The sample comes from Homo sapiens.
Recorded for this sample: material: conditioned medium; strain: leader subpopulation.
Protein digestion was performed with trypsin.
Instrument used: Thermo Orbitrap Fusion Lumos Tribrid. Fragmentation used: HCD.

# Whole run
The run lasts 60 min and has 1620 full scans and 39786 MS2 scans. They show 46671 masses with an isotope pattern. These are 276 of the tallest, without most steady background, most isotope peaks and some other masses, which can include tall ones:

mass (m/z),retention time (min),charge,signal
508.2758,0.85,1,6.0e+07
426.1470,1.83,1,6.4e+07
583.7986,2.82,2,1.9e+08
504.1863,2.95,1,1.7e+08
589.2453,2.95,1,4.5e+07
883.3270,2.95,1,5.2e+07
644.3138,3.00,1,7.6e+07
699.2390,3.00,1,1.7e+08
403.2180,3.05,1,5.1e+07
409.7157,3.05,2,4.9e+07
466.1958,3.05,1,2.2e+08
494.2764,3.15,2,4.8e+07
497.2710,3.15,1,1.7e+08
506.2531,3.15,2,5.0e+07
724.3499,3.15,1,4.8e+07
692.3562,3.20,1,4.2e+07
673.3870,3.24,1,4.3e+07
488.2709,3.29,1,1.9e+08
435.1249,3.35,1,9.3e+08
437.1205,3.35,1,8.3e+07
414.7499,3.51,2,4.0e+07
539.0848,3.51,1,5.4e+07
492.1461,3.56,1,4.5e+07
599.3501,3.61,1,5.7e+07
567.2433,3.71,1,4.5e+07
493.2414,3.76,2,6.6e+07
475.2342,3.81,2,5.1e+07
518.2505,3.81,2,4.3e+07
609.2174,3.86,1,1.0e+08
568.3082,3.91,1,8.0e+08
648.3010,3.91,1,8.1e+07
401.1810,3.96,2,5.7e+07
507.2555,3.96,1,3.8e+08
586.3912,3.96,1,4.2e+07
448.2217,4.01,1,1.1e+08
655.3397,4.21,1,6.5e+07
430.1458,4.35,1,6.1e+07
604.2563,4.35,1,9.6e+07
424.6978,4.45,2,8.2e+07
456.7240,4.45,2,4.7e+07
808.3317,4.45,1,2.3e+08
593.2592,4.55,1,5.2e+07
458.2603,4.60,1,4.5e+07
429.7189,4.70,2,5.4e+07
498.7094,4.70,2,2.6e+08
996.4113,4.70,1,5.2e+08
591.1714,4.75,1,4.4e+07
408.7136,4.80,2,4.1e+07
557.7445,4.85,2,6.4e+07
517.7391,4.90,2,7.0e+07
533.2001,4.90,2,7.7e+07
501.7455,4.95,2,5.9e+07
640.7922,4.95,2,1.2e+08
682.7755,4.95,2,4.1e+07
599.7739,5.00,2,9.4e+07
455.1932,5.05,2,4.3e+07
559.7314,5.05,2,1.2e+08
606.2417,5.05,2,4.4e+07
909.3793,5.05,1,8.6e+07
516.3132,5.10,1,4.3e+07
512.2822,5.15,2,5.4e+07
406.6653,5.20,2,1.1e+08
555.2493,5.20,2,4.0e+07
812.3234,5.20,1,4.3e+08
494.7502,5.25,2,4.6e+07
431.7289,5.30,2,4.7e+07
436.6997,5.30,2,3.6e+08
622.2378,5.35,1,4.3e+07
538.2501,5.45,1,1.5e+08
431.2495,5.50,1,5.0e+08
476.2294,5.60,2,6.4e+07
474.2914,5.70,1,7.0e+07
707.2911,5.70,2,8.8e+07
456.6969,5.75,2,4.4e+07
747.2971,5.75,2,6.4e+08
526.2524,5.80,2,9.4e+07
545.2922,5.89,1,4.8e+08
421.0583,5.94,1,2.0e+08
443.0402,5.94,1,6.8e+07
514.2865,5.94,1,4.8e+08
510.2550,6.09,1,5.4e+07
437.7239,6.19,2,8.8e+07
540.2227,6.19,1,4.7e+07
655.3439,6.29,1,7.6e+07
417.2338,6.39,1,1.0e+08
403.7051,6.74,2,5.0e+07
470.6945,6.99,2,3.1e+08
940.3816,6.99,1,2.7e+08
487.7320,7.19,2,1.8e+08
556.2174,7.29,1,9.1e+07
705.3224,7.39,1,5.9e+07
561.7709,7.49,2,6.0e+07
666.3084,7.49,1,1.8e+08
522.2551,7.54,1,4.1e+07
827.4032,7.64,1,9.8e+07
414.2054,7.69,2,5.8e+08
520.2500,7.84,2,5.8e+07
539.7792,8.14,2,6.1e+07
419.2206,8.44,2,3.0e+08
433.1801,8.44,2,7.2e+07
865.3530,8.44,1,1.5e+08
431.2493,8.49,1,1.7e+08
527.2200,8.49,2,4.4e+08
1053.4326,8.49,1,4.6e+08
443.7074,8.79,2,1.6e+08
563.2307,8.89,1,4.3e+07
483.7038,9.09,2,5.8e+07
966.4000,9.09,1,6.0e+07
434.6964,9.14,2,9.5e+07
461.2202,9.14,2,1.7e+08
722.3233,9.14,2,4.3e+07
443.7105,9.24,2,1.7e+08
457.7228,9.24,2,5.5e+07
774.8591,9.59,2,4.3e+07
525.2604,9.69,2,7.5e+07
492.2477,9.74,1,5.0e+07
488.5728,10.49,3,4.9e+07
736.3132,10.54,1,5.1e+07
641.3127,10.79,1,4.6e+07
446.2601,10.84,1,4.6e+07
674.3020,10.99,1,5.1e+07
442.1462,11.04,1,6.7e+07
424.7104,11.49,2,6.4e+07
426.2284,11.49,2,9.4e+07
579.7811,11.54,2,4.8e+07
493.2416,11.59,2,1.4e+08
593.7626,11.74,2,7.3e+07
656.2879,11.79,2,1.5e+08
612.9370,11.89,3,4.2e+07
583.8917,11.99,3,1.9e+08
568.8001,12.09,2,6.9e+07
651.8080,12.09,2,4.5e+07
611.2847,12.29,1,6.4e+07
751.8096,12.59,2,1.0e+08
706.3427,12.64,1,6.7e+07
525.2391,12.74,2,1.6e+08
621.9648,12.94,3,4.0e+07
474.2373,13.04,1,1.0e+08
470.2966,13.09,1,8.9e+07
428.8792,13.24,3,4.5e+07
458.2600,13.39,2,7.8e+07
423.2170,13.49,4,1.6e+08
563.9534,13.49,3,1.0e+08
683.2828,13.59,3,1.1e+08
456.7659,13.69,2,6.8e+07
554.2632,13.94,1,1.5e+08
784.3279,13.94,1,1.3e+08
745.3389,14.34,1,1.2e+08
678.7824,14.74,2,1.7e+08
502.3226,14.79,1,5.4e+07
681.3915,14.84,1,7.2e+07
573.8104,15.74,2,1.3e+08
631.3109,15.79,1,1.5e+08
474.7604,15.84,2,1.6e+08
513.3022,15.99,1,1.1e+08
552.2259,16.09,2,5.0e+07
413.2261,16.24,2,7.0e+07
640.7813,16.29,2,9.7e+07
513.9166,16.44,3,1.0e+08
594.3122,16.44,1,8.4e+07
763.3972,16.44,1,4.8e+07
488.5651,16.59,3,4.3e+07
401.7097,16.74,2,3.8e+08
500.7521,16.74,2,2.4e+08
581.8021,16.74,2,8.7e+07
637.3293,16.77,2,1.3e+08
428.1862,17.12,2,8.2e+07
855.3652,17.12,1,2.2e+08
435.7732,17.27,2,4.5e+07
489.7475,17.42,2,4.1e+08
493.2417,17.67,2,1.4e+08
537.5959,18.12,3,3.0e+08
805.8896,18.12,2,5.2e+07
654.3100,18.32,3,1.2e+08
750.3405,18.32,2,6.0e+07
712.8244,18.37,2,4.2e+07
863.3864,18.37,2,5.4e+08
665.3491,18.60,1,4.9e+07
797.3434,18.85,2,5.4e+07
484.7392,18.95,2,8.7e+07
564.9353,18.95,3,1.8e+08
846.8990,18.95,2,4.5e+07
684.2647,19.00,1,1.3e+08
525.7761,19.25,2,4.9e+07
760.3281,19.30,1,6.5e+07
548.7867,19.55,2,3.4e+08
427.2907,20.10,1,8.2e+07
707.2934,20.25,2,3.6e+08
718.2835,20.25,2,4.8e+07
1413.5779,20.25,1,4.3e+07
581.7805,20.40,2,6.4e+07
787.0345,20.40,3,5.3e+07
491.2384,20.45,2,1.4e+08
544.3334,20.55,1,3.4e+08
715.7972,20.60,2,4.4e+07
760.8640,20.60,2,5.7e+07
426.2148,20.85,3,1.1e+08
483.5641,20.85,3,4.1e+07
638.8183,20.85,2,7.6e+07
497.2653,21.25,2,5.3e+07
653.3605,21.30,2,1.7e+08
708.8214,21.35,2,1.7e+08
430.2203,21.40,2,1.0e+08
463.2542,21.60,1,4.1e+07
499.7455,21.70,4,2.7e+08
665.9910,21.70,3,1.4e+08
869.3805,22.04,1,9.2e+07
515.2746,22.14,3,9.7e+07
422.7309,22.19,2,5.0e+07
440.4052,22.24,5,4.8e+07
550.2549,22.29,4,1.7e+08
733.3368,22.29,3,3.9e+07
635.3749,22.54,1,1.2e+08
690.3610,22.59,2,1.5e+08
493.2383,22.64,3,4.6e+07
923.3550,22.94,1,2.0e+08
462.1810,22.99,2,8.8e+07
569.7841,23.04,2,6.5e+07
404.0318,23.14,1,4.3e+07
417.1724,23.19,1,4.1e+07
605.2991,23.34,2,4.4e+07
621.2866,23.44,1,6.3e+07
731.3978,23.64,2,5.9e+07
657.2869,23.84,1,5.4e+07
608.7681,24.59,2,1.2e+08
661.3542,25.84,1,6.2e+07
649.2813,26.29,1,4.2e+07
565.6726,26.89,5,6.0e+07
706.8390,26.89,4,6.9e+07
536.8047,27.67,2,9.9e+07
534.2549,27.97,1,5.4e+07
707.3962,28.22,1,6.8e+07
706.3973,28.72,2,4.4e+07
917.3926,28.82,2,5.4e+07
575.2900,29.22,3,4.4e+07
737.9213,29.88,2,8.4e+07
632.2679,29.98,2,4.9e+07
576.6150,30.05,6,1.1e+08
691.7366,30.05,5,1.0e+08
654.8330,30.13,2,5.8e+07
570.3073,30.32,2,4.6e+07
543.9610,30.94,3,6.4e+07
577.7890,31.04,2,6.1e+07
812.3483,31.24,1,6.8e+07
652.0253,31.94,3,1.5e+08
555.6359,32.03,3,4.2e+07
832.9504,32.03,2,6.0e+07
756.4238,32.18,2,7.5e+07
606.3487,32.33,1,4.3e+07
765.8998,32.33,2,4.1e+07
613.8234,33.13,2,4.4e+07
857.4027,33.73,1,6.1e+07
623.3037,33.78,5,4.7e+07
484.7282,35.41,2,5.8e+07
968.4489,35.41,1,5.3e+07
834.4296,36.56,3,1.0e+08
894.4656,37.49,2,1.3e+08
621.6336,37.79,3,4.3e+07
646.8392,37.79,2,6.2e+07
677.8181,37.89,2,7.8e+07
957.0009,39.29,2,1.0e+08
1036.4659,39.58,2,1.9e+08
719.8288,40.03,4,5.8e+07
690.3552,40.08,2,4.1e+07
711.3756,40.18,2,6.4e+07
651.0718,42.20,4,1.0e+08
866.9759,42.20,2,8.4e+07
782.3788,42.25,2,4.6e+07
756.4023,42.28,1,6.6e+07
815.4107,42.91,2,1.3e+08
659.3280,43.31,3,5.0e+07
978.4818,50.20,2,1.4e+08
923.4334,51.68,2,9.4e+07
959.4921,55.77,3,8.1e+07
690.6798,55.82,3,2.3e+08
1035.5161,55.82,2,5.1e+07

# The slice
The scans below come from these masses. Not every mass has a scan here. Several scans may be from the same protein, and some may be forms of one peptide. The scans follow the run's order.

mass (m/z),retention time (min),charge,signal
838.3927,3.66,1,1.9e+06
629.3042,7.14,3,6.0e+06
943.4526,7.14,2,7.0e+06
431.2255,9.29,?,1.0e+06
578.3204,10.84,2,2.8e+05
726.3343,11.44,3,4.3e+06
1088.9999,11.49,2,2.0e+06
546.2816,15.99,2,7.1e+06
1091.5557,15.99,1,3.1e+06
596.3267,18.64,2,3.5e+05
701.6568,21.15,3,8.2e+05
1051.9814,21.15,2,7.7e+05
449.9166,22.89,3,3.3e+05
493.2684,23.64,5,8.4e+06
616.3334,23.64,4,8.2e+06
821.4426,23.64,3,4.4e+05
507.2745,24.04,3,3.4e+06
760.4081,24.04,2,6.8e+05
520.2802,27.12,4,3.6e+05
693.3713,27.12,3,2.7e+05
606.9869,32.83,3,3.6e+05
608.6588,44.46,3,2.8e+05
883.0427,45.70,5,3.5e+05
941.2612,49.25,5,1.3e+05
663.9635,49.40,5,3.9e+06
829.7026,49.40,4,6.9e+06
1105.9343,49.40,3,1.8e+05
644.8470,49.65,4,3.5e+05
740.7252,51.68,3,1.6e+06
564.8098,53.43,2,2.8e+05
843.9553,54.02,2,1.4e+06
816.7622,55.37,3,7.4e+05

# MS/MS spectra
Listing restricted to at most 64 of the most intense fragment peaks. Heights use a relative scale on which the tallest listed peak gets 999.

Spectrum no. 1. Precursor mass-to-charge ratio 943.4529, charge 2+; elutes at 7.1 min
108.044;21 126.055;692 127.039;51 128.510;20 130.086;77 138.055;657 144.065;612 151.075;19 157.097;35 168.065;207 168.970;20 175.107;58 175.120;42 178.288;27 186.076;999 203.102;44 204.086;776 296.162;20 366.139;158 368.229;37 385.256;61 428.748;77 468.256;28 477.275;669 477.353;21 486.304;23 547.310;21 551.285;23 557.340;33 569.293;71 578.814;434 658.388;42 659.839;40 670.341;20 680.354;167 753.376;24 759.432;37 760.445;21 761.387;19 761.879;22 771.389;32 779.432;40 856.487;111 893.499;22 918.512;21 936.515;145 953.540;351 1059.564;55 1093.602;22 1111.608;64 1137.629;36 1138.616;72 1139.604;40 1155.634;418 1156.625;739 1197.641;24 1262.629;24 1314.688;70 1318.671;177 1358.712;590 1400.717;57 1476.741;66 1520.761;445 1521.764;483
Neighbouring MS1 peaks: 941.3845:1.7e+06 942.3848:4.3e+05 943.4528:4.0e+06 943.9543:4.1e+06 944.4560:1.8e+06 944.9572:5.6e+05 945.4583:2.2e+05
Potential peptides:
1. TTPPTTATPIR and O-linked sugar of composition HexNAc2Hex2 (+730.264 Da), position not fixed by the fragments, strong, 90%
From: Fibronectin (FN1, P02751)
Labelled peaks: {"HexNAc fragment": 138.055, "HexNAc fragment": 144.065, "HexNAc-2H2O": 168.065, "a2": 175.107, "y1": 175.120, "HexNAc-H2O": 186.076, "b2": 203.102, "HexNAc": 204.086, "int(TPP)": 296.162, "HexHexNAc": 366.139, "y3-17": 368.229, "y3": 385.256, "y8^2+": 428.748, "y9^2+": 477.275, "y4": 486.304, "y5": 557.340, "int(PPTTAT)": 569.293, "y6": 658.388, "b7": 670.341, "b8-18": 753.376, "y7": 759.432, "b8": 771.389, "y8": 856.487, "y9-17": 936.515, "y9": 953.540, "Y0": 1155.634, "Y1": 1358.712}

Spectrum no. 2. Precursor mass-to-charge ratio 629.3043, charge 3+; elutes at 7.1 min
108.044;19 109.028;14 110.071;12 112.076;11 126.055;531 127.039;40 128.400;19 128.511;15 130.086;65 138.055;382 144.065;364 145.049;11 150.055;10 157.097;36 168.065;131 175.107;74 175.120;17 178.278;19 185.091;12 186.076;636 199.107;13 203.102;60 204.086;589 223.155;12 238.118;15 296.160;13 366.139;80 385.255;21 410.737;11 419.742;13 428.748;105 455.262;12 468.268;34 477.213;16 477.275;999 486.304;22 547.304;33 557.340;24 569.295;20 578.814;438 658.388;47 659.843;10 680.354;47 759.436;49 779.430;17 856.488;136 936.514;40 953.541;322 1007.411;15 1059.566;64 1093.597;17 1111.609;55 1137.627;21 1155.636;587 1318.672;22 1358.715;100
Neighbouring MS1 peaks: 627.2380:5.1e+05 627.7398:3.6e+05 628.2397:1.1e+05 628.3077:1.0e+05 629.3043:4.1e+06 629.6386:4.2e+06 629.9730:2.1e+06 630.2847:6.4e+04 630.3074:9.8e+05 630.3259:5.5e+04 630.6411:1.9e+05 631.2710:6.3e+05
Potential peptides:
1. TTPPTTATPIR + O-linked sugar of composition HexNAc2Hex2 (+730.264 Da) (site open), strong, 90%
From: Fibronectin (FN1, P02751)
Labelled peaks: {"HexNAc fragment": 138.055, "HexNAc fragment": 144.065, "HexNAc-2H2O": 168.065, "a2": 175.107, "y1": 175.120, "b2-18": 185.091, "HexNAc-H2O": 186.076, "int(TP)": 199.107, "b2": 203.102, "HexNAc": 204.086, "int(TPP)": 296.160, "HexHexNAc": 366.139, "y3": 385.255, "y8-18^2+": 419.742, "y8^2+": 428.748, "y9-18^2+": 468.268, "y9^2+": 477.275, "y4": 486.304, "y5": 557.340, "int(PPTTAT)": 569.295, "y6": 658.388, "y7": 759.436, "y8": 856.488, "y9-17": 936.514, "y9": 953.541, "Y0": 1155.636, "Y1": 1358.715}

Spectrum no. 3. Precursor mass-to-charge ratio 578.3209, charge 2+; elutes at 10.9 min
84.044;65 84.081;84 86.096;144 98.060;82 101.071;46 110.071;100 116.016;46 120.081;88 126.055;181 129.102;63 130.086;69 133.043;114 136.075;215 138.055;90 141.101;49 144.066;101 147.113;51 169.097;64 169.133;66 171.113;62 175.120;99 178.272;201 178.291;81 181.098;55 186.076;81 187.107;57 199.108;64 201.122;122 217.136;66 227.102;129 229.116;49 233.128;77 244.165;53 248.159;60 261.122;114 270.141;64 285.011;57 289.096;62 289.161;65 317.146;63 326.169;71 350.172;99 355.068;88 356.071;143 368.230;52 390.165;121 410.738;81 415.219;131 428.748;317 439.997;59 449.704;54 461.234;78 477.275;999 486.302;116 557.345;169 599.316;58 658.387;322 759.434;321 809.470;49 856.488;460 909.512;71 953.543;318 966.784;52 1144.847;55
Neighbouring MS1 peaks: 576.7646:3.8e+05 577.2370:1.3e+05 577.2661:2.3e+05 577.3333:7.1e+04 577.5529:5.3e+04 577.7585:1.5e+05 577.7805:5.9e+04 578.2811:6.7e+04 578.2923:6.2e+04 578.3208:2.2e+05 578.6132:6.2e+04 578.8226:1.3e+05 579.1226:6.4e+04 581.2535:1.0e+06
Potential peptides:
1. TTPPTTATPIR, very strong, 99%
From: Fibronectin (FN1, P02751)
Labelled peaks: {"immonium L/I": 86.096, "int(TP-28)": 171.113, "y1": 175.120, "int(TP-18)": 181.098, "int(TP)": 199.108, "y3-17": 368.230, "y8^2+": 428.748, "y9^2+": 477.275, "y4": 486.302, "y5": 557.345, "y6": 658.387, "y7": 759.434, "y8": 856.488, "y9": 953.543}

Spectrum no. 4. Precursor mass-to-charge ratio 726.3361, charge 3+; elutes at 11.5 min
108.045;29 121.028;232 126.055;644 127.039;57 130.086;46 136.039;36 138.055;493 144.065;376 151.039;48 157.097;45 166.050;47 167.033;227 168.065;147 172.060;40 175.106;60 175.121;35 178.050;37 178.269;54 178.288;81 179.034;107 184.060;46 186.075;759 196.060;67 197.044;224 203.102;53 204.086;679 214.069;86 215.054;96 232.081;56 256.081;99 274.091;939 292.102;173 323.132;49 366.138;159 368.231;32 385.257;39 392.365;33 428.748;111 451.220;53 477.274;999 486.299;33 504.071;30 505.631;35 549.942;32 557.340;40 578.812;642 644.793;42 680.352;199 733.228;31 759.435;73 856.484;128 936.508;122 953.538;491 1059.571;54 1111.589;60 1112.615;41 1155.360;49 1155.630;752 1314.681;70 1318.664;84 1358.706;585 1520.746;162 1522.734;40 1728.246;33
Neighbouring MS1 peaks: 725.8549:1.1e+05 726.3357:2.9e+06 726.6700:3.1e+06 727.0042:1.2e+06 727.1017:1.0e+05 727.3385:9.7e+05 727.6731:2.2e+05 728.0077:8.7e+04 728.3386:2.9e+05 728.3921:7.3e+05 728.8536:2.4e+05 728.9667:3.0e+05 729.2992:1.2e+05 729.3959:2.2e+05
Potential peptides:
1. TTPPTTATPIR + O-linked sugar of composition HexNAc2Hex2NeuAc1 (+1021.360 Da) (site open), strong, 90%
From: Fibronectin (FN1, P02751)
Labelled peaks: {"HexNAc fragment": 138.055, "HexNAc fragment": 144.065, "HexNAc-2H2O": 168.065, "a2": 175.106, "y1": 175.121, "HexNAc-H2O": 186.075, "b2": 203.102, "HexNAc": 204.086, "NeuAc-H2O": 274.091, "NeuAc": 292.102, "HexHexNAc": 366.138, "y3-17": 368.231, "y3": 385.257, "y8^2+": 428.748, "y9^2+": 477.274, "y4": 486.299, "y5": 557.340, "y7": 759.435, "y8": 856.484, "y9-17": 936.508, "y9": 953.538, "Y0": 1155.630, "Y1": 1358.706}

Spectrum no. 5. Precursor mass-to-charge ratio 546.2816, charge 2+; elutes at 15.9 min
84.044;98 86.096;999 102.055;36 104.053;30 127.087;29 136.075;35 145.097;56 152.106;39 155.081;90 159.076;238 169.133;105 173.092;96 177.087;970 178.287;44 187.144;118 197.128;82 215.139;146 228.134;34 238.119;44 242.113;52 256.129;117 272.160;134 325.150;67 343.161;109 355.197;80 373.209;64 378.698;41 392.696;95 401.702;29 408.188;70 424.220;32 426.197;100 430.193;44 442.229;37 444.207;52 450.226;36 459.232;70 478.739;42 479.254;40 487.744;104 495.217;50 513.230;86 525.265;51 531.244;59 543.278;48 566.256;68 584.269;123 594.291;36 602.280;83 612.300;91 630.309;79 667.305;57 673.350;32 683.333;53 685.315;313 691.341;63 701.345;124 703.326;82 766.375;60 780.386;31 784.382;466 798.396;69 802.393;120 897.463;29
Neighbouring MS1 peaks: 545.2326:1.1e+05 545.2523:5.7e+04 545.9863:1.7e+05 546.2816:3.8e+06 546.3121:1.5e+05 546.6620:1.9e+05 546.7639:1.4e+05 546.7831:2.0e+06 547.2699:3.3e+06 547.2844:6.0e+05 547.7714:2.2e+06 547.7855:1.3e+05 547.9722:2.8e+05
Potential peptides:
1. VPGTSTSATLTG, very strong, 98%
From: Fibronectin (FN1, P02751)
Labelled peaks: {"immonium L/I": 86.096, "int(PG-28)": 127.087, "int(AT-28)": 145.097, "int(PG)": 155.081, "y2-18": 159.076, "a2": 169.133, "int(AT)": 173.092, "y2": 177.087, "int(TL-28)": 187.144, "b2": 197.128, "int(TL)": 215.139, "int(PGT-18)": 238.119, "int(PGT)": 256.129, "y3-18": 272.160, "int(PGTS)": 343.161, "b4": 355.197, "y4-18": 373.209, "b5-18": 424.220, "b5": 442.229, "int(PGTST)": 444.207, "b6-18": 525.265, "int(PGTSTS)": 531.244, "b6": 543.278, "b7-18": 612.300, "b7": 630.309, "a8": 673.350, "b8-18": 683.333, "b8": 701.345, "b9-18": 784.382, "b9": 802.393, "b10-18": 897.463}

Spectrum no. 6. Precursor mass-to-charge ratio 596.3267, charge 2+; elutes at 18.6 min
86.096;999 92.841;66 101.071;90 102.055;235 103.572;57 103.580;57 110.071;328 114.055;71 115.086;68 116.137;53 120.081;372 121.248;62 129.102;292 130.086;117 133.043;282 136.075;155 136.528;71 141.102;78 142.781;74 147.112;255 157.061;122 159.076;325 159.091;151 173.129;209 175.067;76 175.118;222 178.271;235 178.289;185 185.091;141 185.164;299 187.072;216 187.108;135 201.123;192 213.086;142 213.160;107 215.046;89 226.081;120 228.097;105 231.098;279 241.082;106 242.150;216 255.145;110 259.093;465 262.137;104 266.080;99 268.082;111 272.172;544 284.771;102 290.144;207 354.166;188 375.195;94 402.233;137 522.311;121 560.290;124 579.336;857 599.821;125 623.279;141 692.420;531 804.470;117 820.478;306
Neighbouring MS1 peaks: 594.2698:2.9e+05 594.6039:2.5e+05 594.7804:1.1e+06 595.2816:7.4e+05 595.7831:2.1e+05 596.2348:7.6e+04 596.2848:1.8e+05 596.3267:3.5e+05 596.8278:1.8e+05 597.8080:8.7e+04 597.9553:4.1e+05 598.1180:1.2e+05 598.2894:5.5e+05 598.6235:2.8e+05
Potential peptides:
1. EEIQIGHIPR, very strong, 99%
From: Fibronectin (FN1, P02751)
Labelled peaks: {"immonium L/I": 86.096, "immonium Q": 101.071, "a1": 102.055, "immonium H": 110.071, "y1": 175.118, "a2": 231.098, "b2-18": 241.082, "int(IQ)": 242.150, "y2-17": 255.145, "b2": 259.093, "y2": 272.172, "b3-18": 354.166, "y7-17^2+": 402.233, "y4": 522.311, "y5": 579.336, "y6": 692.420, "y7": 820.478}

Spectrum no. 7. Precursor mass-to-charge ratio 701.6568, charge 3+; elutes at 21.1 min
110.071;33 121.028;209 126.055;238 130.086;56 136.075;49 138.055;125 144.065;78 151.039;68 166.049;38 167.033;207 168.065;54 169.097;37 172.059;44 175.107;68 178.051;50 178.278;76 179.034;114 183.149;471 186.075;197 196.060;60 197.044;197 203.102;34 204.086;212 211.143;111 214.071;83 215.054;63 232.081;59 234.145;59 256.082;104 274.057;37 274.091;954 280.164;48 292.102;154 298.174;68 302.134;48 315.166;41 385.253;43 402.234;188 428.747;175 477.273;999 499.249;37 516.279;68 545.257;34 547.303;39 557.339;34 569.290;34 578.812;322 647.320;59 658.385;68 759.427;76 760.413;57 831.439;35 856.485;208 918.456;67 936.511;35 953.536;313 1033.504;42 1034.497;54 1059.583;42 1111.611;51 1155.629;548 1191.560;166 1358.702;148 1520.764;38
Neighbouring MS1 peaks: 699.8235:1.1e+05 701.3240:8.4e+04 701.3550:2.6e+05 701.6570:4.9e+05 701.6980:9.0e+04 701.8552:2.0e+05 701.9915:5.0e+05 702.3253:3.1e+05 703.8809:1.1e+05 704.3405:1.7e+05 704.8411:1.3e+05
Potential peptides:
1. TTPPTTATPIR and O-linked sugar of composition HexNAc1Hex1NeuAc2 (+947.323 Da), position not fixed by the fragments, strong, 90%
From: Fibronectin (FN1, P02751)
Labelled peaks: {"HexNAc fragment": 138.055, "HexNAc fragment": 144.065, "HexNAc-2H2O": 168.065, "a2": 175.107, "int(PI-28)": 183.149, "HexNAc-H2O": 186.075, "b2": 203.102, "HexNAc": 204.086, "int(PI)": 211.143, "NeuAc-H2O": 274.091, "NeuAc": 292.102, "y3": 385.253, "y8^2+": 428.747, "y9^2+": 477.273, "y5": 557.339, "int(PPTTAT)": 569.290, "y6": 658.385, "y7": 759.427, "y8": 856.485, "y9-17": 936.511, "y9": 953.536, "Y0": 1155.629, "Y1": 1358.702}

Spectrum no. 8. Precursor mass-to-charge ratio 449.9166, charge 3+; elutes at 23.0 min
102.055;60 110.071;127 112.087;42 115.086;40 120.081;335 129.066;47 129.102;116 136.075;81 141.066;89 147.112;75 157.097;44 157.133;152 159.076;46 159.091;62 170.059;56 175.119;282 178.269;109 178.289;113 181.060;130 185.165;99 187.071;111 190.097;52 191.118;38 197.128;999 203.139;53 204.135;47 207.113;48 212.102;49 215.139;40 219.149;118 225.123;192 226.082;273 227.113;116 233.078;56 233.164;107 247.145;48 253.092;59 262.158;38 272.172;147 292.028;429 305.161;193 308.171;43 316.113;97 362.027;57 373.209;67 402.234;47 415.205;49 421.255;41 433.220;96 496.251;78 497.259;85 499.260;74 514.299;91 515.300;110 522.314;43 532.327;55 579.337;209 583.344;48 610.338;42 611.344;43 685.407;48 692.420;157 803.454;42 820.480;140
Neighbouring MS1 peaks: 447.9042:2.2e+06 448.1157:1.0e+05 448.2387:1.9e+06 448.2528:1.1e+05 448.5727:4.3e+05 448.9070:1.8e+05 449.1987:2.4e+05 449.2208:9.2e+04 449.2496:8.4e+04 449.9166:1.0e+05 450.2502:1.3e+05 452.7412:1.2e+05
Compared with scan 6, the neutral mass is about 156.09 Da heavier. The peaks in common include scan 6's y1, y2, y4, y5, y6 and y7.
Potential peptides:
1. VGEEIQIGHIPR, very strong, 99%
From: Fibronectin (FN1, P02751)
Labelled peaks: {"immonium E": 102.055, "immonium H": 110.071, "immonium R-17": 112.087, "a2": 129.102, "b2": 157.097, "y1": 175.119, "y2": 272.172, "y7-17^2+": 402.234, "y4": 522.314, "y5": 579.337, "y6": 692.420, "y7-17": 803.454, "y7": 820.480}

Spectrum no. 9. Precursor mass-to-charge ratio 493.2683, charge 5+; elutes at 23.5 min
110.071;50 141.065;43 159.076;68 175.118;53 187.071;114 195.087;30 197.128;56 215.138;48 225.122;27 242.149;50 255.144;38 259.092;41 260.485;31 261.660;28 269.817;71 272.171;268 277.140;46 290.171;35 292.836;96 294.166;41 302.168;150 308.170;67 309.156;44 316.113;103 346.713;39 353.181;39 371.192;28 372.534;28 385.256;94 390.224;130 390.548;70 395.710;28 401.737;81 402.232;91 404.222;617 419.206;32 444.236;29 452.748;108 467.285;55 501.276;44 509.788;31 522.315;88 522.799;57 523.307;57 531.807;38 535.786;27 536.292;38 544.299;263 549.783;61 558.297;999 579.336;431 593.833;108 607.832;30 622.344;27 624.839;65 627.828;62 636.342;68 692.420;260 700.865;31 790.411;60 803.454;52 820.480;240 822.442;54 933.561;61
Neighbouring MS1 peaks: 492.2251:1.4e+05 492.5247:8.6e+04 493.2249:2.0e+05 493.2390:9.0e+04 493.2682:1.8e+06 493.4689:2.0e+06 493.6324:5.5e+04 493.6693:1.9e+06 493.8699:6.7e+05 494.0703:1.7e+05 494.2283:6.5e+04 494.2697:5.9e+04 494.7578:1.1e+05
Relative to scan 8, this peptide measures about 1114.58 Da heavier. The peaks in common include that scan's y1, y2, y4, y5, y6 and y7.
Potential peptides:
1. HRPRPYPPNVGEEIQIGHIPR, very strong, 99%
From: Fibronectin (FN1, P02751)
Labelled peaks: {"immonium H": 110.071, "int(GE-28)": 159.076, "y1": 175.118, "int(GE)": 187.071, "int(GH)": 195.087, "int(IQ)": 242.149, "y2-17": 255.144, "int(EE)": 259.092, "y4^2+": 261.660, "b6^3+": 269.817, "y2": 272.171, "b2-17": 277.140, "y5^2+": 290.171, "b2": 294.166, "b7^3+": 302.168, "int(IGH)": 308.170, "int(PPN)": 309.156, "int(GEE)": 316.113, "y6^2+": 346.713, "int(EIQ-18)": 353.181, "int(EIQ)": 371.192, "b9^3+": 372.534, "y3": 385.256, "b6-17^2+": 395.710, "y7-17^2+": 402.232, "b6^2+": 404.222, "b7-17^2+": 444.236, "b7^2+": 452.748, "y8^2+": 467.285, "b8^2+": 501.276, "y4": 522.315, "y9-18^2+": 522.799, "y9^2+": 531.807, "b9-17^2+": 549.783, "b9^2+": 558.297, "y5": 579.336, "b10^2+": 607.832, "y11^2+": 624.839, "b11-17^2+": 627.828, "b11^2+": 636.342, "y6": 692.420, "b12^2+": 700.865, "b6-17": 790.411, "y7-17": 803.454, "y7": 820.480, "y8": 933.561}

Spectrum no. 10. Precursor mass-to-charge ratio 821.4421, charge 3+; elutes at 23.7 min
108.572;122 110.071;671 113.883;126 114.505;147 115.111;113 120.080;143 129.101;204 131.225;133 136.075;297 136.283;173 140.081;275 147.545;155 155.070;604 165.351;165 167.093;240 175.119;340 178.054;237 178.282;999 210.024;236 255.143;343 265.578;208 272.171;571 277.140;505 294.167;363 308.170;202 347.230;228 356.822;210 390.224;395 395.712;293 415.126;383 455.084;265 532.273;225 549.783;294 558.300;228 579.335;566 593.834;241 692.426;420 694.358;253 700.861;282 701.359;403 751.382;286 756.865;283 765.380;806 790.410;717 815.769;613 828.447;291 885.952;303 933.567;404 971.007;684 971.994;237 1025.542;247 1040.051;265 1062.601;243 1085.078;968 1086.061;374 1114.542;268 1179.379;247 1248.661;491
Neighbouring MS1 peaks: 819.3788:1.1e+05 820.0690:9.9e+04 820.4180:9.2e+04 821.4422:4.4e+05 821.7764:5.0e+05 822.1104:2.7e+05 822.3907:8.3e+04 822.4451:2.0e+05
The same neutral mass as scan 9, in a different charge state and at about the same time. Recurring here: scan 9's b2, b9^2+, b12^2+, y1, y2, y5, y6 and y8.
Potential peptides:
1. HRPRPYPPNVGEEIQIGHIPR, very strong, 99%
From: Fibronectin (FN1, P02751)
Labelled peaks: {"immonium H": 110.071, "immonium Y": 136.075, "y1": 175.119, "y2-17": 255.143, "y2": 272.171, "b2-17": 277.140, "b2": 294.167, "int(IGH)": 308.170, "b6-17^2+": 395.712, "b9-17^2+": 549.783, "b9^2+": 558.300, "y5": 579.335, "y6": 692.426, "b12^2+": 700.861, "b12^2+ M+1": 701.359, "b13-17^2+": 756.865, "b13^2+": 765.380, "b6-17": 790.410, "precursor-17^3+": 815.769, "y15^2+": 828.447, "b15^2+": 885.952, "y8": 933.567, "b17^2+": 971.007, "y9": 1062.601, "y19^2+": 1085.078, "y11": 1248.661}

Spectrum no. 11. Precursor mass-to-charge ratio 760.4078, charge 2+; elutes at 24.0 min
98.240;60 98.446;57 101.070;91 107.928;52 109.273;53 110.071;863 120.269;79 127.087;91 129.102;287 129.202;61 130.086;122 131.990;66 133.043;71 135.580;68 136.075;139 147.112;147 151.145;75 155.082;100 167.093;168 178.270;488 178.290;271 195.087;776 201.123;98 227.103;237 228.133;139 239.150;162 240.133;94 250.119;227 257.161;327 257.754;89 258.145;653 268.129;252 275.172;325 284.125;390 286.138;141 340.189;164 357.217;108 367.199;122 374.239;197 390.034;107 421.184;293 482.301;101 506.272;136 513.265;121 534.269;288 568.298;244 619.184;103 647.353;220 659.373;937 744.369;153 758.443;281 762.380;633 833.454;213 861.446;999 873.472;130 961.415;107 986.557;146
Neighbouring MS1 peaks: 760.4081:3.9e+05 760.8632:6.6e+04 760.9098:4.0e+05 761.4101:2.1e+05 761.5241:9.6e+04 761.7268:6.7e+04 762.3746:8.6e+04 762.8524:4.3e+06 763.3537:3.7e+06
Potential peptides:
1. HGPEILDVPSTVQK, very strong, 99%
From: Fibronectin (FN1, P02751)
Labelled peaks: {"immonium Q": 101.070, "immonium H": 110.071, "int(GP-28)": 127.087, "y1-18": 129.102, "y1-17": 130.086, "y1": 147.112, "int(GP)": 155.082, "a2": 167.093, "b2": 195.087, "int(TV)": 201.123, "int(PE)": 227.103, "int(VQ)": 228.133, "y2-18": 257.161, "y2-17": 258.145, "int(PST-18)": 268.129, "y2": 275.172, "int(GPE)": 284.125, "int(PST)": 286.138, "int(PEI)": 340.189, "y3-17": 357.217, "y3": 374.239, "b4": 421.184, "a5": 506.272, "int(PSTVQ)": 513.265, "b5": 534.269, "int(PEILD)": 568.298, "b6": 647.353, "y6": 659.373, "b7-18": 744.369, "y7": 758.443, "b7": 762.380, "a8": 833.454, "b8": 861.446, "y8": 873.472, "y9": 986.557}

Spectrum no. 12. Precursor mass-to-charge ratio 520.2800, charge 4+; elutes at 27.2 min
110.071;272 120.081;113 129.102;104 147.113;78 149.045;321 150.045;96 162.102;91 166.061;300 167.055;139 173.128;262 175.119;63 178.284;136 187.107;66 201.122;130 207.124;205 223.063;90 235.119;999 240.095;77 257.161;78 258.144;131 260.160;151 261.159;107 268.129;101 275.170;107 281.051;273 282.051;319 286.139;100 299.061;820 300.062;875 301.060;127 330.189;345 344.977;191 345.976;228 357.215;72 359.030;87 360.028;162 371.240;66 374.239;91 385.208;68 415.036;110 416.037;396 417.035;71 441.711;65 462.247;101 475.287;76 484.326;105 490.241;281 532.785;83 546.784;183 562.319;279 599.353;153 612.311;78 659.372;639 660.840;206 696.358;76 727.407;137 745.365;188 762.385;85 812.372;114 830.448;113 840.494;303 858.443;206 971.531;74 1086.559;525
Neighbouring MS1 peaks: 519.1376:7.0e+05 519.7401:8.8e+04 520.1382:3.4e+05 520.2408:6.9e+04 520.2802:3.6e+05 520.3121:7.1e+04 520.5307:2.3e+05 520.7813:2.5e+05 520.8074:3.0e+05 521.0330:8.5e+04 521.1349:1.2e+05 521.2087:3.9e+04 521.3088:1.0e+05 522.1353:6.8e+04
Against scan 11, the neutral mass is about 558.29 Da heavier. Recurring here: that scan's y1, y2, y3 and y6.
Potential peptides:
1. PHPNLHGPEILDVPSTVQK, very strong, 99%
From: Fibronectin (FN1, P02751)
Labelled peaks: {"immonium H": 110.071, "y1-18": 129.102, "y1": 147.113, "a2": 207.124, "b2": 235.119, "y2-18": 257.161, "y2-17": 258.144, "int(PST-18)": 268.129, "y2": 275.170, "int(PST)": 286.139, "y6^2+": 330.189, "y3-17": 357.215, "y3": 374.239, "int(VPST)": 385.208, "int(HPNL)": 462.247, "y4": 475.287, "b9^2+": 490.241, "b10^2+": 546.784, "y5": 562.319, "y6": 659.372, "b12^2+": 660.840, "b6": 696.358}

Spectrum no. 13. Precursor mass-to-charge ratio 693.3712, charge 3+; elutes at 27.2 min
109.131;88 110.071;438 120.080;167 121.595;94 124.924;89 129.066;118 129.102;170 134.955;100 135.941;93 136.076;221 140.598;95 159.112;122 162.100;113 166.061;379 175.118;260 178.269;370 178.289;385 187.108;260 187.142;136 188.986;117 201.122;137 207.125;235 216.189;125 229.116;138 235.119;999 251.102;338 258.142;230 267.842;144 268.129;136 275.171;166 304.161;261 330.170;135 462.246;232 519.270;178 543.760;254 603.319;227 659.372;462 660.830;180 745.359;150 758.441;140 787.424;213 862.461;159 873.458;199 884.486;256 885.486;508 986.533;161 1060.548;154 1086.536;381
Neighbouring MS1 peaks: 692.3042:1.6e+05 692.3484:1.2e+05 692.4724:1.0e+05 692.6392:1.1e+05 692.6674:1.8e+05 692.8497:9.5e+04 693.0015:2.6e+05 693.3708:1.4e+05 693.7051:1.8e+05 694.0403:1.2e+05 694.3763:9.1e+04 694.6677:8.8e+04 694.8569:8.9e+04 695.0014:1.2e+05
Same neutral mass as scan 12, in a different charge state and at about the same time. Shared peaks include that scan's b2, b12^2+, y2 and y6.
Potential peptides:
1. PHPNLHGPEILDVPSTVQK, strong, 90%
From: Fibronectin (FN1, P02751)
Labelled peaks: {"immonium H": 110.071, "y1-18": 129.102, "a2": 207.125, "b2": 235.119, "y2-17": 258.142, "y2": 275.171, "int(HPNL)": 462.246, "b11^2+": 603.319, "y6": 659.372, "b12^2+": 660.830, "y7": 758.441, "y8": 873.458, "y9": 986.533}

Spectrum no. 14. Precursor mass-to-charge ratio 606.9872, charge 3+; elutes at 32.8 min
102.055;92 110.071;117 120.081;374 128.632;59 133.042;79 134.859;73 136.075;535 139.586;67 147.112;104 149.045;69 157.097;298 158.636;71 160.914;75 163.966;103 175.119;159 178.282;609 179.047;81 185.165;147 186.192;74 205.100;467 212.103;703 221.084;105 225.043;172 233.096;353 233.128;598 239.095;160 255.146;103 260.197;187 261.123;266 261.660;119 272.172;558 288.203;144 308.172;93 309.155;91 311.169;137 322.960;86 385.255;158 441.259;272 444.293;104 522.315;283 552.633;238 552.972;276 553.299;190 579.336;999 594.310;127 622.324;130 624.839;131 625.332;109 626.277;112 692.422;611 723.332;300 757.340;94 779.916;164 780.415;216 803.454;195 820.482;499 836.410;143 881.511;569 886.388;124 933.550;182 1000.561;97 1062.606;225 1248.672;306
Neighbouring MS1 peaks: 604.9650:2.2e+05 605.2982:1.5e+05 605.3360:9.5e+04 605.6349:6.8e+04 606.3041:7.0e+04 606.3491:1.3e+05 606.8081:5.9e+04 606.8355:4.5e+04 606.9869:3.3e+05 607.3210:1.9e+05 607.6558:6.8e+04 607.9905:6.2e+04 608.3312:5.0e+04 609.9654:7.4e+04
Compared with scan 8, this peptide measures about 471.21 Da heavier. Shared peaks include scan 8's y1, y2, y4, y5, y6 and y7.
Potential peptides:
1. YPPNVGEEIQIGHIPR, very strong, 99%
From: Fibronectin (FN1, P02751)
Labelled peaks: {"immonium E": 102.055, "immonium H": 110.071, "immonium Y": 136.075, "int(VG)": 157.097, "y1": 175.119, "int(PN)": 212.103, "a2": 233.128, "y2-17": 255.146, "b2": 261.123, "y4^2+": 261.660, "y2": 272.172, "int(IGH)": 308.172, "int(PPN)": 309.155, "int(PNV)": 311.169, "y3": 385.255, "y4": 522.315, "y15^3+": 552.633, "y15^3+ M+1": 552.972, "y5": 579.336, "y11^2+": 624.839, "int(PNVGEE)": 626.277, "y6": 692.422, "b7": 757.340, "y14^2+": 779.916, "y14^2+ M+1": 780.415, "y7-17": 803.454, "y7": 820.482, "b8": 886.388, "y8": 933.550, "y9": 1062.606, "y11": 1248.672}

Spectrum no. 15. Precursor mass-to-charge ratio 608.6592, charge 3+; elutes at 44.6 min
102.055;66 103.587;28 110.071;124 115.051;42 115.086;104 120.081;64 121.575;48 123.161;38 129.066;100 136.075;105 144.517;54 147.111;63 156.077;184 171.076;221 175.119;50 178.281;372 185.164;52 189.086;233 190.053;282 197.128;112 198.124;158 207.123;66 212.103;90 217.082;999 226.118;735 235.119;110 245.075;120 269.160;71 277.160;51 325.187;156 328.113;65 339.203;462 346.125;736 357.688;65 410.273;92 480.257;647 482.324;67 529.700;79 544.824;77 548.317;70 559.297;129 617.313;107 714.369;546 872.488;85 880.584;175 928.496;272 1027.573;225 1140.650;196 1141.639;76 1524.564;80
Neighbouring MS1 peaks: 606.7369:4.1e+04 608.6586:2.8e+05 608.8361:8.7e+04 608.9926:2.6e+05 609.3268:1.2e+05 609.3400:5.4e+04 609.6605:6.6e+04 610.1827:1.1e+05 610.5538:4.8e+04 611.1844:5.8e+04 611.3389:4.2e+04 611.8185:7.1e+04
Potential peptides:
1. TDELPQLVTLPHPNLH, very strong, 99%
From: Fibronectin (FN1, P02751)
Labelled peaks: {"immonium E": 102.055, "immonium H": 110.071, "y1": 156.077, "a2": 189.086, "int(PQ-28)": 198.124, "int(PH-28)": 207.123, "int(PN)": 212.103, "b2": 217.082, "int(PQ)": 226.118, "int(PH)": 235.119, "int(DE)": 245.075, "y2": 269.160, "int(PNL)": 325.187, "b3-18": 328.113, "int(LPQ)": 339.203, "b3": 346.125, "y6^2+": 357.688, "y4": 480.257, "int(PHPNL)": 559.297, "y5": 617.313, "y6": 714.369, "y8": 928.496, "y9": 1027.573, "y10": 1140.650}

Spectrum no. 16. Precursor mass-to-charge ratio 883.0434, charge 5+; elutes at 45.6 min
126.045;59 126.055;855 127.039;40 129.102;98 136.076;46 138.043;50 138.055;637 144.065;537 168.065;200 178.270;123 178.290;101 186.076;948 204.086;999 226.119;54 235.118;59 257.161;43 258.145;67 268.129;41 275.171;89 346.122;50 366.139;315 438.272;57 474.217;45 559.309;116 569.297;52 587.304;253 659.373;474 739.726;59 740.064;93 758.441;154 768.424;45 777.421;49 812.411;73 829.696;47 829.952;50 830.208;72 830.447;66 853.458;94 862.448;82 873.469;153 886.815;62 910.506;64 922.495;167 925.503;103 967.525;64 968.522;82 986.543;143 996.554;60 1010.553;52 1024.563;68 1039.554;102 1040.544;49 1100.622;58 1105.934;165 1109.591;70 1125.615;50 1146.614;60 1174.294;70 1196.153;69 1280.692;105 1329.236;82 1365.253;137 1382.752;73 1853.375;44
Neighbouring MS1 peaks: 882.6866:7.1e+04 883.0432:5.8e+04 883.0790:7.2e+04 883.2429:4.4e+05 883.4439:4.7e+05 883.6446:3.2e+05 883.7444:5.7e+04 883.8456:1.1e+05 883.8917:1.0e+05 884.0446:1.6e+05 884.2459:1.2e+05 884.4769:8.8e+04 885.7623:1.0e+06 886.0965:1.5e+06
Potential peptides:
1. KTDELPQLVTLPHPNLHGPEILDVPSTVQK with O-linked sugar of composition HexNAc3Hex3 (+1095.397 Da); the site is not settled, strong, 90%
From: Fibronectin (FN1, P02751)
Labelled peaks: {"y1-18": 129.102, "HexNAc fragment": 138.055, "HexNAc fragment": 144.065, "HexNAc-2H2O": 168.065, "HexNAc-H2O": 186.076, "HexNAc": 204.086, "int(PQ)": 226.119, "int(PH)": 235.118, "y2-18": 257.161, "y2-17": 258.145, "y2": 275.171, "int(TDE)": 346.122, "HexHexNAc": 366.139, "int(PQLV)": 438.272, "b4": 474.217, "a5": 559.309, "b5-18": 569.297, "b5": 587.304, "y6": 659.373, "b20^3+": 739.726, "b20^3+ M+1": 740.064, "y7": 758.441, "b21^3+": 777.421, "b7": 812.411, "Y0^4+": 829.696, "Y0^4+ M+1": 829.952, "Y0^4+ M+2": 830.208, "b23^3+": 853.458, "y8": 873.469, "y25^3+": 910.506, "y17^2+": 922.495, "b8": 925.503, "b17^2+": 967.525, "y9": 986.543, "b9": 1024.563, "y19^2+": 1039.554, "Y0^3+": 1105.934, "b10": 1125.615, "y21^2+": 1146.614, "y22^2+": 1196.153, "y25^2+": 1365.253, "y13": 1382.752}

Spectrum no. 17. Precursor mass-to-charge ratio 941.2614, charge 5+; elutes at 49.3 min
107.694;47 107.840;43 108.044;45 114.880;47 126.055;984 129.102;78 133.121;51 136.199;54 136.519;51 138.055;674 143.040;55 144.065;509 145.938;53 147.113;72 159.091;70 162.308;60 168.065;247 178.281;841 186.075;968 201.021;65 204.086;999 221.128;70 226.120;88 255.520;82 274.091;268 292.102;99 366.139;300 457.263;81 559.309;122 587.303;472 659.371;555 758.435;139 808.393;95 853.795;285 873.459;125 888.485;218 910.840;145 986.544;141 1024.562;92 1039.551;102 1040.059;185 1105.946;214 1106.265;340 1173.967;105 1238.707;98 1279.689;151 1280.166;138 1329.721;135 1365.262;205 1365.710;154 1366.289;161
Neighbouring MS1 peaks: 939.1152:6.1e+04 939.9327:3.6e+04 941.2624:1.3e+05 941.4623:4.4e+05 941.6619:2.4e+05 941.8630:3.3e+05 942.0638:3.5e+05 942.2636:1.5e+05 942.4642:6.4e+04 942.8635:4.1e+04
Potential peptides: no reliable match

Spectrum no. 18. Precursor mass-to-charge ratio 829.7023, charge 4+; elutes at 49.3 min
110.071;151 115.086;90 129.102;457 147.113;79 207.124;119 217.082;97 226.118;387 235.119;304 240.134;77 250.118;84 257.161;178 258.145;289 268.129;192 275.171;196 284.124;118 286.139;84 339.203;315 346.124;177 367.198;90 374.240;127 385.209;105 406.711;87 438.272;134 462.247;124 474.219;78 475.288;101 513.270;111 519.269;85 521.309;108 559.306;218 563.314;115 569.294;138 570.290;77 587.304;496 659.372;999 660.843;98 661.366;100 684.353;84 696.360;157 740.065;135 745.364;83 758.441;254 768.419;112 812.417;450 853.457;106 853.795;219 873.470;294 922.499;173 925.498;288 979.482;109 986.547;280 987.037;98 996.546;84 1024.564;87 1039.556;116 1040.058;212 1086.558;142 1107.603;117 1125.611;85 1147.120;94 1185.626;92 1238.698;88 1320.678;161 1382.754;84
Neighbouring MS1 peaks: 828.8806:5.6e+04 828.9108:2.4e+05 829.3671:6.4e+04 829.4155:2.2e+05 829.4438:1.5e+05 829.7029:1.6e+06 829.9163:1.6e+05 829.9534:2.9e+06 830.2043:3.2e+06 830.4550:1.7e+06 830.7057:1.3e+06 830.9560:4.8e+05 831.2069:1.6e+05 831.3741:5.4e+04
Relative to scan 13, the neutral mass is about 1237.69 Da heavier. The peaks in common include scan 13's y2, y6, y7, y8 and y9.
Potential peptides:
1. KTDELPQLVTLPHPNLHGPEILDVPSTVQK, very strong, 99%
From: Fibronectin (FN1, P02751)
Labelled peaks: {"immonium H": 110.071, "y1-18": 129.102, "y1": 147.113, "int(PH-28)": 207.124, "int(TD)": 217.082, "int(PQ)": 226.118, "int(PH)": 235.119, "y2-18": 257.161, "y2-17": 258.145, "int(PST-18)": 268.129, "y2": 275.171, "int(GPE)": 284.124, "int(PST)": 286.139, "int(LPQ)": 339.203, "int(TDE)": 346.124, "y3": 374.240, "int(VPST)": 385.209, "b7^2+": 406.711, "int(PQLV)": 438.272, "int(HPNL)": 462.247, "b4": 474.219, "y4": 475.288, "int(PSTVQ)": 513.270, "int(PNLHG)": 519.269, "a5": 559.306, "b10^2+": 563.314, "b5-18": 569.294, "b5": 587.304, "y6": 659.372, "b6": 684.353, "int(PHPNLH)": 696.360, "y7": 758.441, "b7": 812.417, "b23^3+": 853.457, "b23^3+ M+1": 853.795, "y8": 873.470, "y17^2+": 922.499, "b8": 925.498, "y9": 986.547, "b18-18^2+": 987.037, "b9": 1024.564, "y19^2+": 1039.556, "y19^2+ M+1": 1040.058, "b10-18": 1107.603, "b10": 1125.611, "b11": 1238.698, "y13": 1382.754}

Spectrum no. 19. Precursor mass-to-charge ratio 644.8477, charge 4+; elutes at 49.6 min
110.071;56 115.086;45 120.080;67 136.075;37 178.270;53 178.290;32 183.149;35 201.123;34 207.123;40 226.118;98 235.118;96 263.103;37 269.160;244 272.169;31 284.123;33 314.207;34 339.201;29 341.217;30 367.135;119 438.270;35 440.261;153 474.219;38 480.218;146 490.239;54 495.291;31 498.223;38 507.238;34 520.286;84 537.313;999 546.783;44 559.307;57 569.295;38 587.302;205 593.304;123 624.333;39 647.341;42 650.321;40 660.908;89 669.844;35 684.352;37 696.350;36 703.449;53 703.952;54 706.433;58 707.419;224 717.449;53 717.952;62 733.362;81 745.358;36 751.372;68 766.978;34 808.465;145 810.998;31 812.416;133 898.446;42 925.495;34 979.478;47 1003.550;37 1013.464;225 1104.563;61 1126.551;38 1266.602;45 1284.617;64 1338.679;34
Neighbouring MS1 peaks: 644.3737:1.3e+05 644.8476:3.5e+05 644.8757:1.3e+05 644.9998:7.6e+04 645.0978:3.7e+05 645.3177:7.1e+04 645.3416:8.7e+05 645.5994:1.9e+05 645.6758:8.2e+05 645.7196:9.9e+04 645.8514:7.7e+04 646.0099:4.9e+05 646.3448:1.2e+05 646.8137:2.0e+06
Compared with scan 18, this peptide measures about 739.42 Da lighter. Shared peaks include that scan's b4, b5, b6, b7 and b8. Shifted by that mass, divided by the ion's charge: scan 18's y19^2+ to 669.844 (y12^2+ here).
Potential peptides:
1. KTDELPQLVTLPHPNLHGPEILD, strong, 90%
From: Fibronectin (FN1, P02751)
Labelled peaks: {"immonium H": 110.071, "b4": 474.219, "a5": 559.307, "b5-18": 569.295, "b5": 587.302, "y12^2+": 669.844, "b6": 684.352, "b7": 812.416, "b8": 925.495, "y10": 1104.563, "y12": 1338.679}

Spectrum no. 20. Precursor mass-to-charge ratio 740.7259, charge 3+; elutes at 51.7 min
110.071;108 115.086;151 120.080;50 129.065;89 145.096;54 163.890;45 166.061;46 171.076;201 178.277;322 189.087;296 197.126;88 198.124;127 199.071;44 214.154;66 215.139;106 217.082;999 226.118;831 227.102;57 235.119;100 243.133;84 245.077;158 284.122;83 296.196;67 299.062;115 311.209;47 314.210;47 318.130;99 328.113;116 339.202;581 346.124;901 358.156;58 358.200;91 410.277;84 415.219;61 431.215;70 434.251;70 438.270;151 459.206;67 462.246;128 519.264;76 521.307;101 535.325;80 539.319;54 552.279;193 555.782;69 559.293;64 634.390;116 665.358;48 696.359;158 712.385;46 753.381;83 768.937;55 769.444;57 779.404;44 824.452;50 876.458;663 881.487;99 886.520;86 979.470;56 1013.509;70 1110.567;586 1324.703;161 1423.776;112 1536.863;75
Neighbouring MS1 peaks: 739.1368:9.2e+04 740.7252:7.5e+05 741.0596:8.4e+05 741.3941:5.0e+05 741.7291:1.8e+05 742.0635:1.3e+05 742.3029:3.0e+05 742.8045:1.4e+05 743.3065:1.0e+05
Compared with scan 15, this peptide measures about 396.20 Da heavier. The peaks in common include that scan's b2 and b3. Moved by the same mass: that scan's y1 to 552.279 (y5 here), y2 to 665.358 (y6 here), y4 to 876.458 (y8 here), y5 to 1013.509 (y9 here), y6 to 1110.567 (y10 here).
Potential peptides:
1. TDELPQLVTLPHPNLHGPEI, very strong, 99%
From: Fibronectin (FN1, P02751)
Labelled peaks: {"immonium H": 110.071, "a2": 189.087, "int(TL-18)": 197.126, "int(PQ-28)": 198.124, "b2-18": 199.071, "int(TL)": 215.139, "b2": 217.082, "int(PQ)": 226.118, "int(PE)": 227.102, "int(PH)": 235.119, "y2-18": 243.133, "int(DE)": 245.077, "int(GPE)": 284.122, "int(LVT-18)": 296.196, "int(LVT)": 314.210, "a3": 318.130, "b3-18": 328.113, "int(LPQ)": 339.202, "b3": 346.124, "y3": 358.200, "y4": 415.219, "a4": 431.215, "int(PQLV)": 438.270, "b4": 459.206, "int(HPNL)": 462.246, "int(PNLHG)": 519.264, "int(PQLVT)": 539.319, "y5": 552.279, "y10^2+": 555.782, "y6": 665.358, "int(PHPNLH)": 696.359, "y13^2+": 712.385, "y14^2+": 768.937, "y14^2+ M+1": 769.444, "y7": 779.404, "y15-17^2+": 824.452, "y8": 876.458, "y16^2+": 881.487, "y9": 1013.509, "y10": 1110.567, "y12": 1324.703, "y13": 1423.776, "y14": 1536.863}

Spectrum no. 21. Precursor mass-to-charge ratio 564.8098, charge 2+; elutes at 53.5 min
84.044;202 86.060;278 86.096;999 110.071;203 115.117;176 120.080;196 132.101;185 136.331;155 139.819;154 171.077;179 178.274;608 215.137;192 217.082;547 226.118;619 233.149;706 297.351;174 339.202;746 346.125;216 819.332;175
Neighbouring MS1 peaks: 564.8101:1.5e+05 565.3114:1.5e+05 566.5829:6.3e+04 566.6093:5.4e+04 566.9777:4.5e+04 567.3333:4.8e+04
Against scan 15, the neutral mass is about 695.35 Da lighter. The peaks in common include that scan's b2 and b3. Moved by the same mass: scan 15's y8 to 233.149 (y2 here).
Potential peptides:
1. TDELPQLVTL, moderate, 75%
From: Fibronectin (FN1, P02751), if the peptide is right
Labelled peaks: {"immonium E-18": 84.044, "immonium L/I": 86.096, "y1": 132.101, "y2-18": 215.137, "b2": 217.082, "int(PQ)": 226.118, "y2": 233.149, "int(LPQ)": 339.202, "b3": 346.125}

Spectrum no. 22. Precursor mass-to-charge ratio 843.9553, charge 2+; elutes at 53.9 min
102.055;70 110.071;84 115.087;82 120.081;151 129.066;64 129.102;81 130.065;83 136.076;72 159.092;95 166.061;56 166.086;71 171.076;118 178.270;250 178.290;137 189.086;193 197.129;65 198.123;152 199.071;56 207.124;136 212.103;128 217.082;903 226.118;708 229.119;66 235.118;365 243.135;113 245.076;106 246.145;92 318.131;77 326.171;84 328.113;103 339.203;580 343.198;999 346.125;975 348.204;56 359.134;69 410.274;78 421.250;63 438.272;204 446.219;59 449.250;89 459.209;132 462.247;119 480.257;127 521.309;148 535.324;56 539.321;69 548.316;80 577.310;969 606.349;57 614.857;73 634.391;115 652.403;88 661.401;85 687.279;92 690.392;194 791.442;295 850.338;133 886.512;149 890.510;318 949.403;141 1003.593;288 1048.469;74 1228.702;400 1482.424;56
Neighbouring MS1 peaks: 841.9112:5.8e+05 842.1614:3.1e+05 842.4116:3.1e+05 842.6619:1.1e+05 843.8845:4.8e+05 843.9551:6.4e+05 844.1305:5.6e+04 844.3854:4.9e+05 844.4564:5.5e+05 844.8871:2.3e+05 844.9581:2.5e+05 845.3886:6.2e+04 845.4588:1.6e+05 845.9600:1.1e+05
Relative to scan 15, this peptide measures about 137.06 Da lighter. Shared peaks include that scan's b2 and b3. Moved by the same mass: that scan's y4 to 343.198 (y3 here), y5 to 480.257 (y4 here), y6 to 577.310 (y5 here), y8 to 791.442 (y7 here), y9 to 890.510 (y8 here).
Potential peptides:
1. TDELPQLVTLPHPNL, very strong, 99%
From: Fibronectin (FN1, P02751)
Labelled peaks: {"immonium E": 102.055, "immonium H": 110.071, "a2": 189.086, "int(PQ-28)": 198.123, "b2-18": 199.071, "int(PH-28)": 207.124, "int(PN)": 212.103, "b2": 217.082, "int(PQ)": 226.118, "y2-17": 229.119, "int(PH)": 235.118, "int(EL)": 243.135, "int(DE)": 245.076, "y2": 246.145, "a3": 318.131, "y3-17": 326.171, "b3-18": 328.113, "int(LPQ)": 339.203, "y3": 343.198, "b3": 346.125, "int(LPH)": 348.204, "int(PQLV)": 438.272, "int(TLPH)": 449.250, "b4": 459.209, "y4-18": 462.247, "y4": 480.257, "int(PQLVT)": 539.321, "y5": 577.310, "y11-17^2+": 606.349, "y11^2+": 614.857, "int(PQLVTL)": 652.403, "y6": 690.392, "y7": 791.442, "y8": 890.510, "y9": 1003.593, "y11": 1228.702}

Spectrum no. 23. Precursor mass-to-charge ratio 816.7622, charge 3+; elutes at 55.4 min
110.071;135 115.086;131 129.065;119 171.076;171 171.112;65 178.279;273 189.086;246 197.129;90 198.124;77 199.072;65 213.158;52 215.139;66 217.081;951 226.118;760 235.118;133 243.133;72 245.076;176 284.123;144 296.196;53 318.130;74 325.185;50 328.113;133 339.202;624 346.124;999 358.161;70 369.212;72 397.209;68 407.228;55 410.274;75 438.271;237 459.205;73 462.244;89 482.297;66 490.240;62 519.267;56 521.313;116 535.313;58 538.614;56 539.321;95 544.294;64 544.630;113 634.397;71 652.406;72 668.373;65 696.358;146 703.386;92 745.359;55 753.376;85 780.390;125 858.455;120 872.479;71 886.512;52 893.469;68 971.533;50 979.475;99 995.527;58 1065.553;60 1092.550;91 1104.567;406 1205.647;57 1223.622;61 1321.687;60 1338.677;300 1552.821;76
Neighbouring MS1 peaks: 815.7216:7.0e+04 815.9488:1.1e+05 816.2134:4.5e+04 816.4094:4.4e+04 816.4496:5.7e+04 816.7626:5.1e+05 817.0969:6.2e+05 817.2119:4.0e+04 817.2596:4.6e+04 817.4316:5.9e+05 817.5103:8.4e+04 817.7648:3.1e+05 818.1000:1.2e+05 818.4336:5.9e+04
Relative to scan 19, this peptide measures about 128.10 Da lighter. The peaks in common include scan 19's y10 and y12. Moved by the same mass: scan 19's b4 to 346.124 (b3 here), b5 to 459.205 (b4 here).
Potential peptides:
1. TDELPQLVTLPHPNLHGPEILD, strong, 90%
From: Fibronectin (FN1, P02751)
Labelled peaks: {"immonium H": 110.071, "a2": 189.086, "b2-18": 199.072, "b2": 217.081, "int(GPE)": 284.123, "a3": 318.130, "int(PNL)": 325.185, "b3-18": 328.113, "int(LPQ)": 339.202, "b3": 346.124, "int(DEL)": 358.161, "int(GPEI)": 397.209, "int(PQLV)": 438.271, "b4": 459.205, "int(HPNL)": 462.244, "int(PNLHG)": 519.267, "int(PQLVT)": 539.321, "int(PQLVTL)": 652.406, "int(PHPNLH)": 696.358, "y7": 780.390, "y8": 893.469, "y18^2+": 995.527, "y10": 1104.567, "y11-18": 1223.622, "y12": 1338.677, "y14": 1552.821}

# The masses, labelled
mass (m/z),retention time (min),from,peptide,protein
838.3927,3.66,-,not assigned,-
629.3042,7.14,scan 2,"TTPPTTATPIR and O-linked sugar of composition HexNAc2Hex2 (+730.264 Da), position not fixed by the fragments",FN1
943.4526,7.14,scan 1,TTPPTTATPIR with O-linked sugar of composition HexNAc2Hex2 (+730.264 Da) (unlocalised),FN1
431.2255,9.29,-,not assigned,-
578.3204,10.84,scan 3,TTPPTTATPIR,FN1
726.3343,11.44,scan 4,TTPPTTATPIR with O-linked sugar of composition HexNAc2Hex2NeuAc1 (+1021.360 Da) (unlocalised),FN1
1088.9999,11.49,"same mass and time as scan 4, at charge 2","TTPPTTATPIR and O-linked sugar of composition HexNAc2Hex2NeuAc1 (+1021.360 Da), position not fixed by the fragments",FN1
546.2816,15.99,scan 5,VPGTSTSATLTG,FN1
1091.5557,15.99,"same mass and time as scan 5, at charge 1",VPGTSTSATLTG,FN1
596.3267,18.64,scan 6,EEIQIGHIPR,FN1
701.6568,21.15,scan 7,TTPPTTATPIR with O-linked sugar of composition HexNAc1Hex1NeuAc2 (+947.323 Da); the site is not settled,FN1
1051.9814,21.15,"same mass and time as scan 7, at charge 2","TTPPTTATPIR and O-linked sugar of composition HexNAc1Hex1NeuAc2 (+947.323 Da), position not fixed by the fragments",FN1
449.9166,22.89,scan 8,VGEEIQIGHIPR,FN1
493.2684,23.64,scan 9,HRPRPYPPNVGEEIQIGHIPR,FN1
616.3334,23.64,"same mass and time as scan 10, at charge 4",HRPRPYPPNVGEEIQIGHIPR,FN1
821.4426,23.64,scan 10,HRPRPYPPNVGEEIQIGHIPR,FN1
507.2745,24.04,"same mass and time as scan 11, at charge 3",HGPEILDVPSTVQK,FN1
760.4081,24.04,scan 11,HGPEILDVPSTVQK,FN1
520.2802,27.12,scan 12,PHPNLHGPEILDVPSTVQK,FN1
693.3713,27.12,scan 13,PHPNLHGPEILDVPSTVQK,FN1
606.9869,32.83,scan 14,YPPNVGEEIQIGHIPR,FN1
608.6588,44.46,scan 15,TDELPQLVTLPHPNLH,FN1
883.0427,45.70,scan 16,"KTDELPQLVTLPHPNLHGPEILDVPSTVQK plus O-linked sugar of composition HexNAc3Hex3 (+1095.397 Da), site not determined",FN1
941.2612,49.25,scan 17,not assigned,-
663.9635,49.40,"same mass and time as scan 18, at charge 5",KTDELPQLVTLPHPNLHGPEILDVPSTVQK,FN1
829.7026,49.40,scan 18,KTDELPQLVTLPHPNLHGPEILDVPSTVQK,FN1
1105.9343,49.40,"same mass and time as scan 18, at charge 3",KTDELPQLVTLPHPNLHGPEILDVPSTVQK,FN1
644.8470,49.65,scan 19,KTDELPQLVTLPHPNLHGPEILD,FN1
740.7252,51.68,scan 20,TDELPQLVTLPHPNLHGPEI,FN1
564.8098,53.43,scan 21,TDELPQLVTL (uncertain),"FN1, if the peptide is right"
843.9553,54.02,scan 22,TDELPQLVTLPHPNL,FN1
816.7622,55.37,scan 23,TDELPQLVTLPHPNLHGPEILD,FN1

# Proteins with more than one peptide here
- Scans 1, 2, 3, 4, 5, 6, 7, 8, 9, 10, 11, 12, 13, 14, 15, 16, 18, 19, 20, 22 and 23: 14 peptides of Fibronectin (FN1, P02751). These scans cover residues 2081-2110, 2151-2182 and 2241-2252 of its 2477 residues. Scan 21 may belong here too.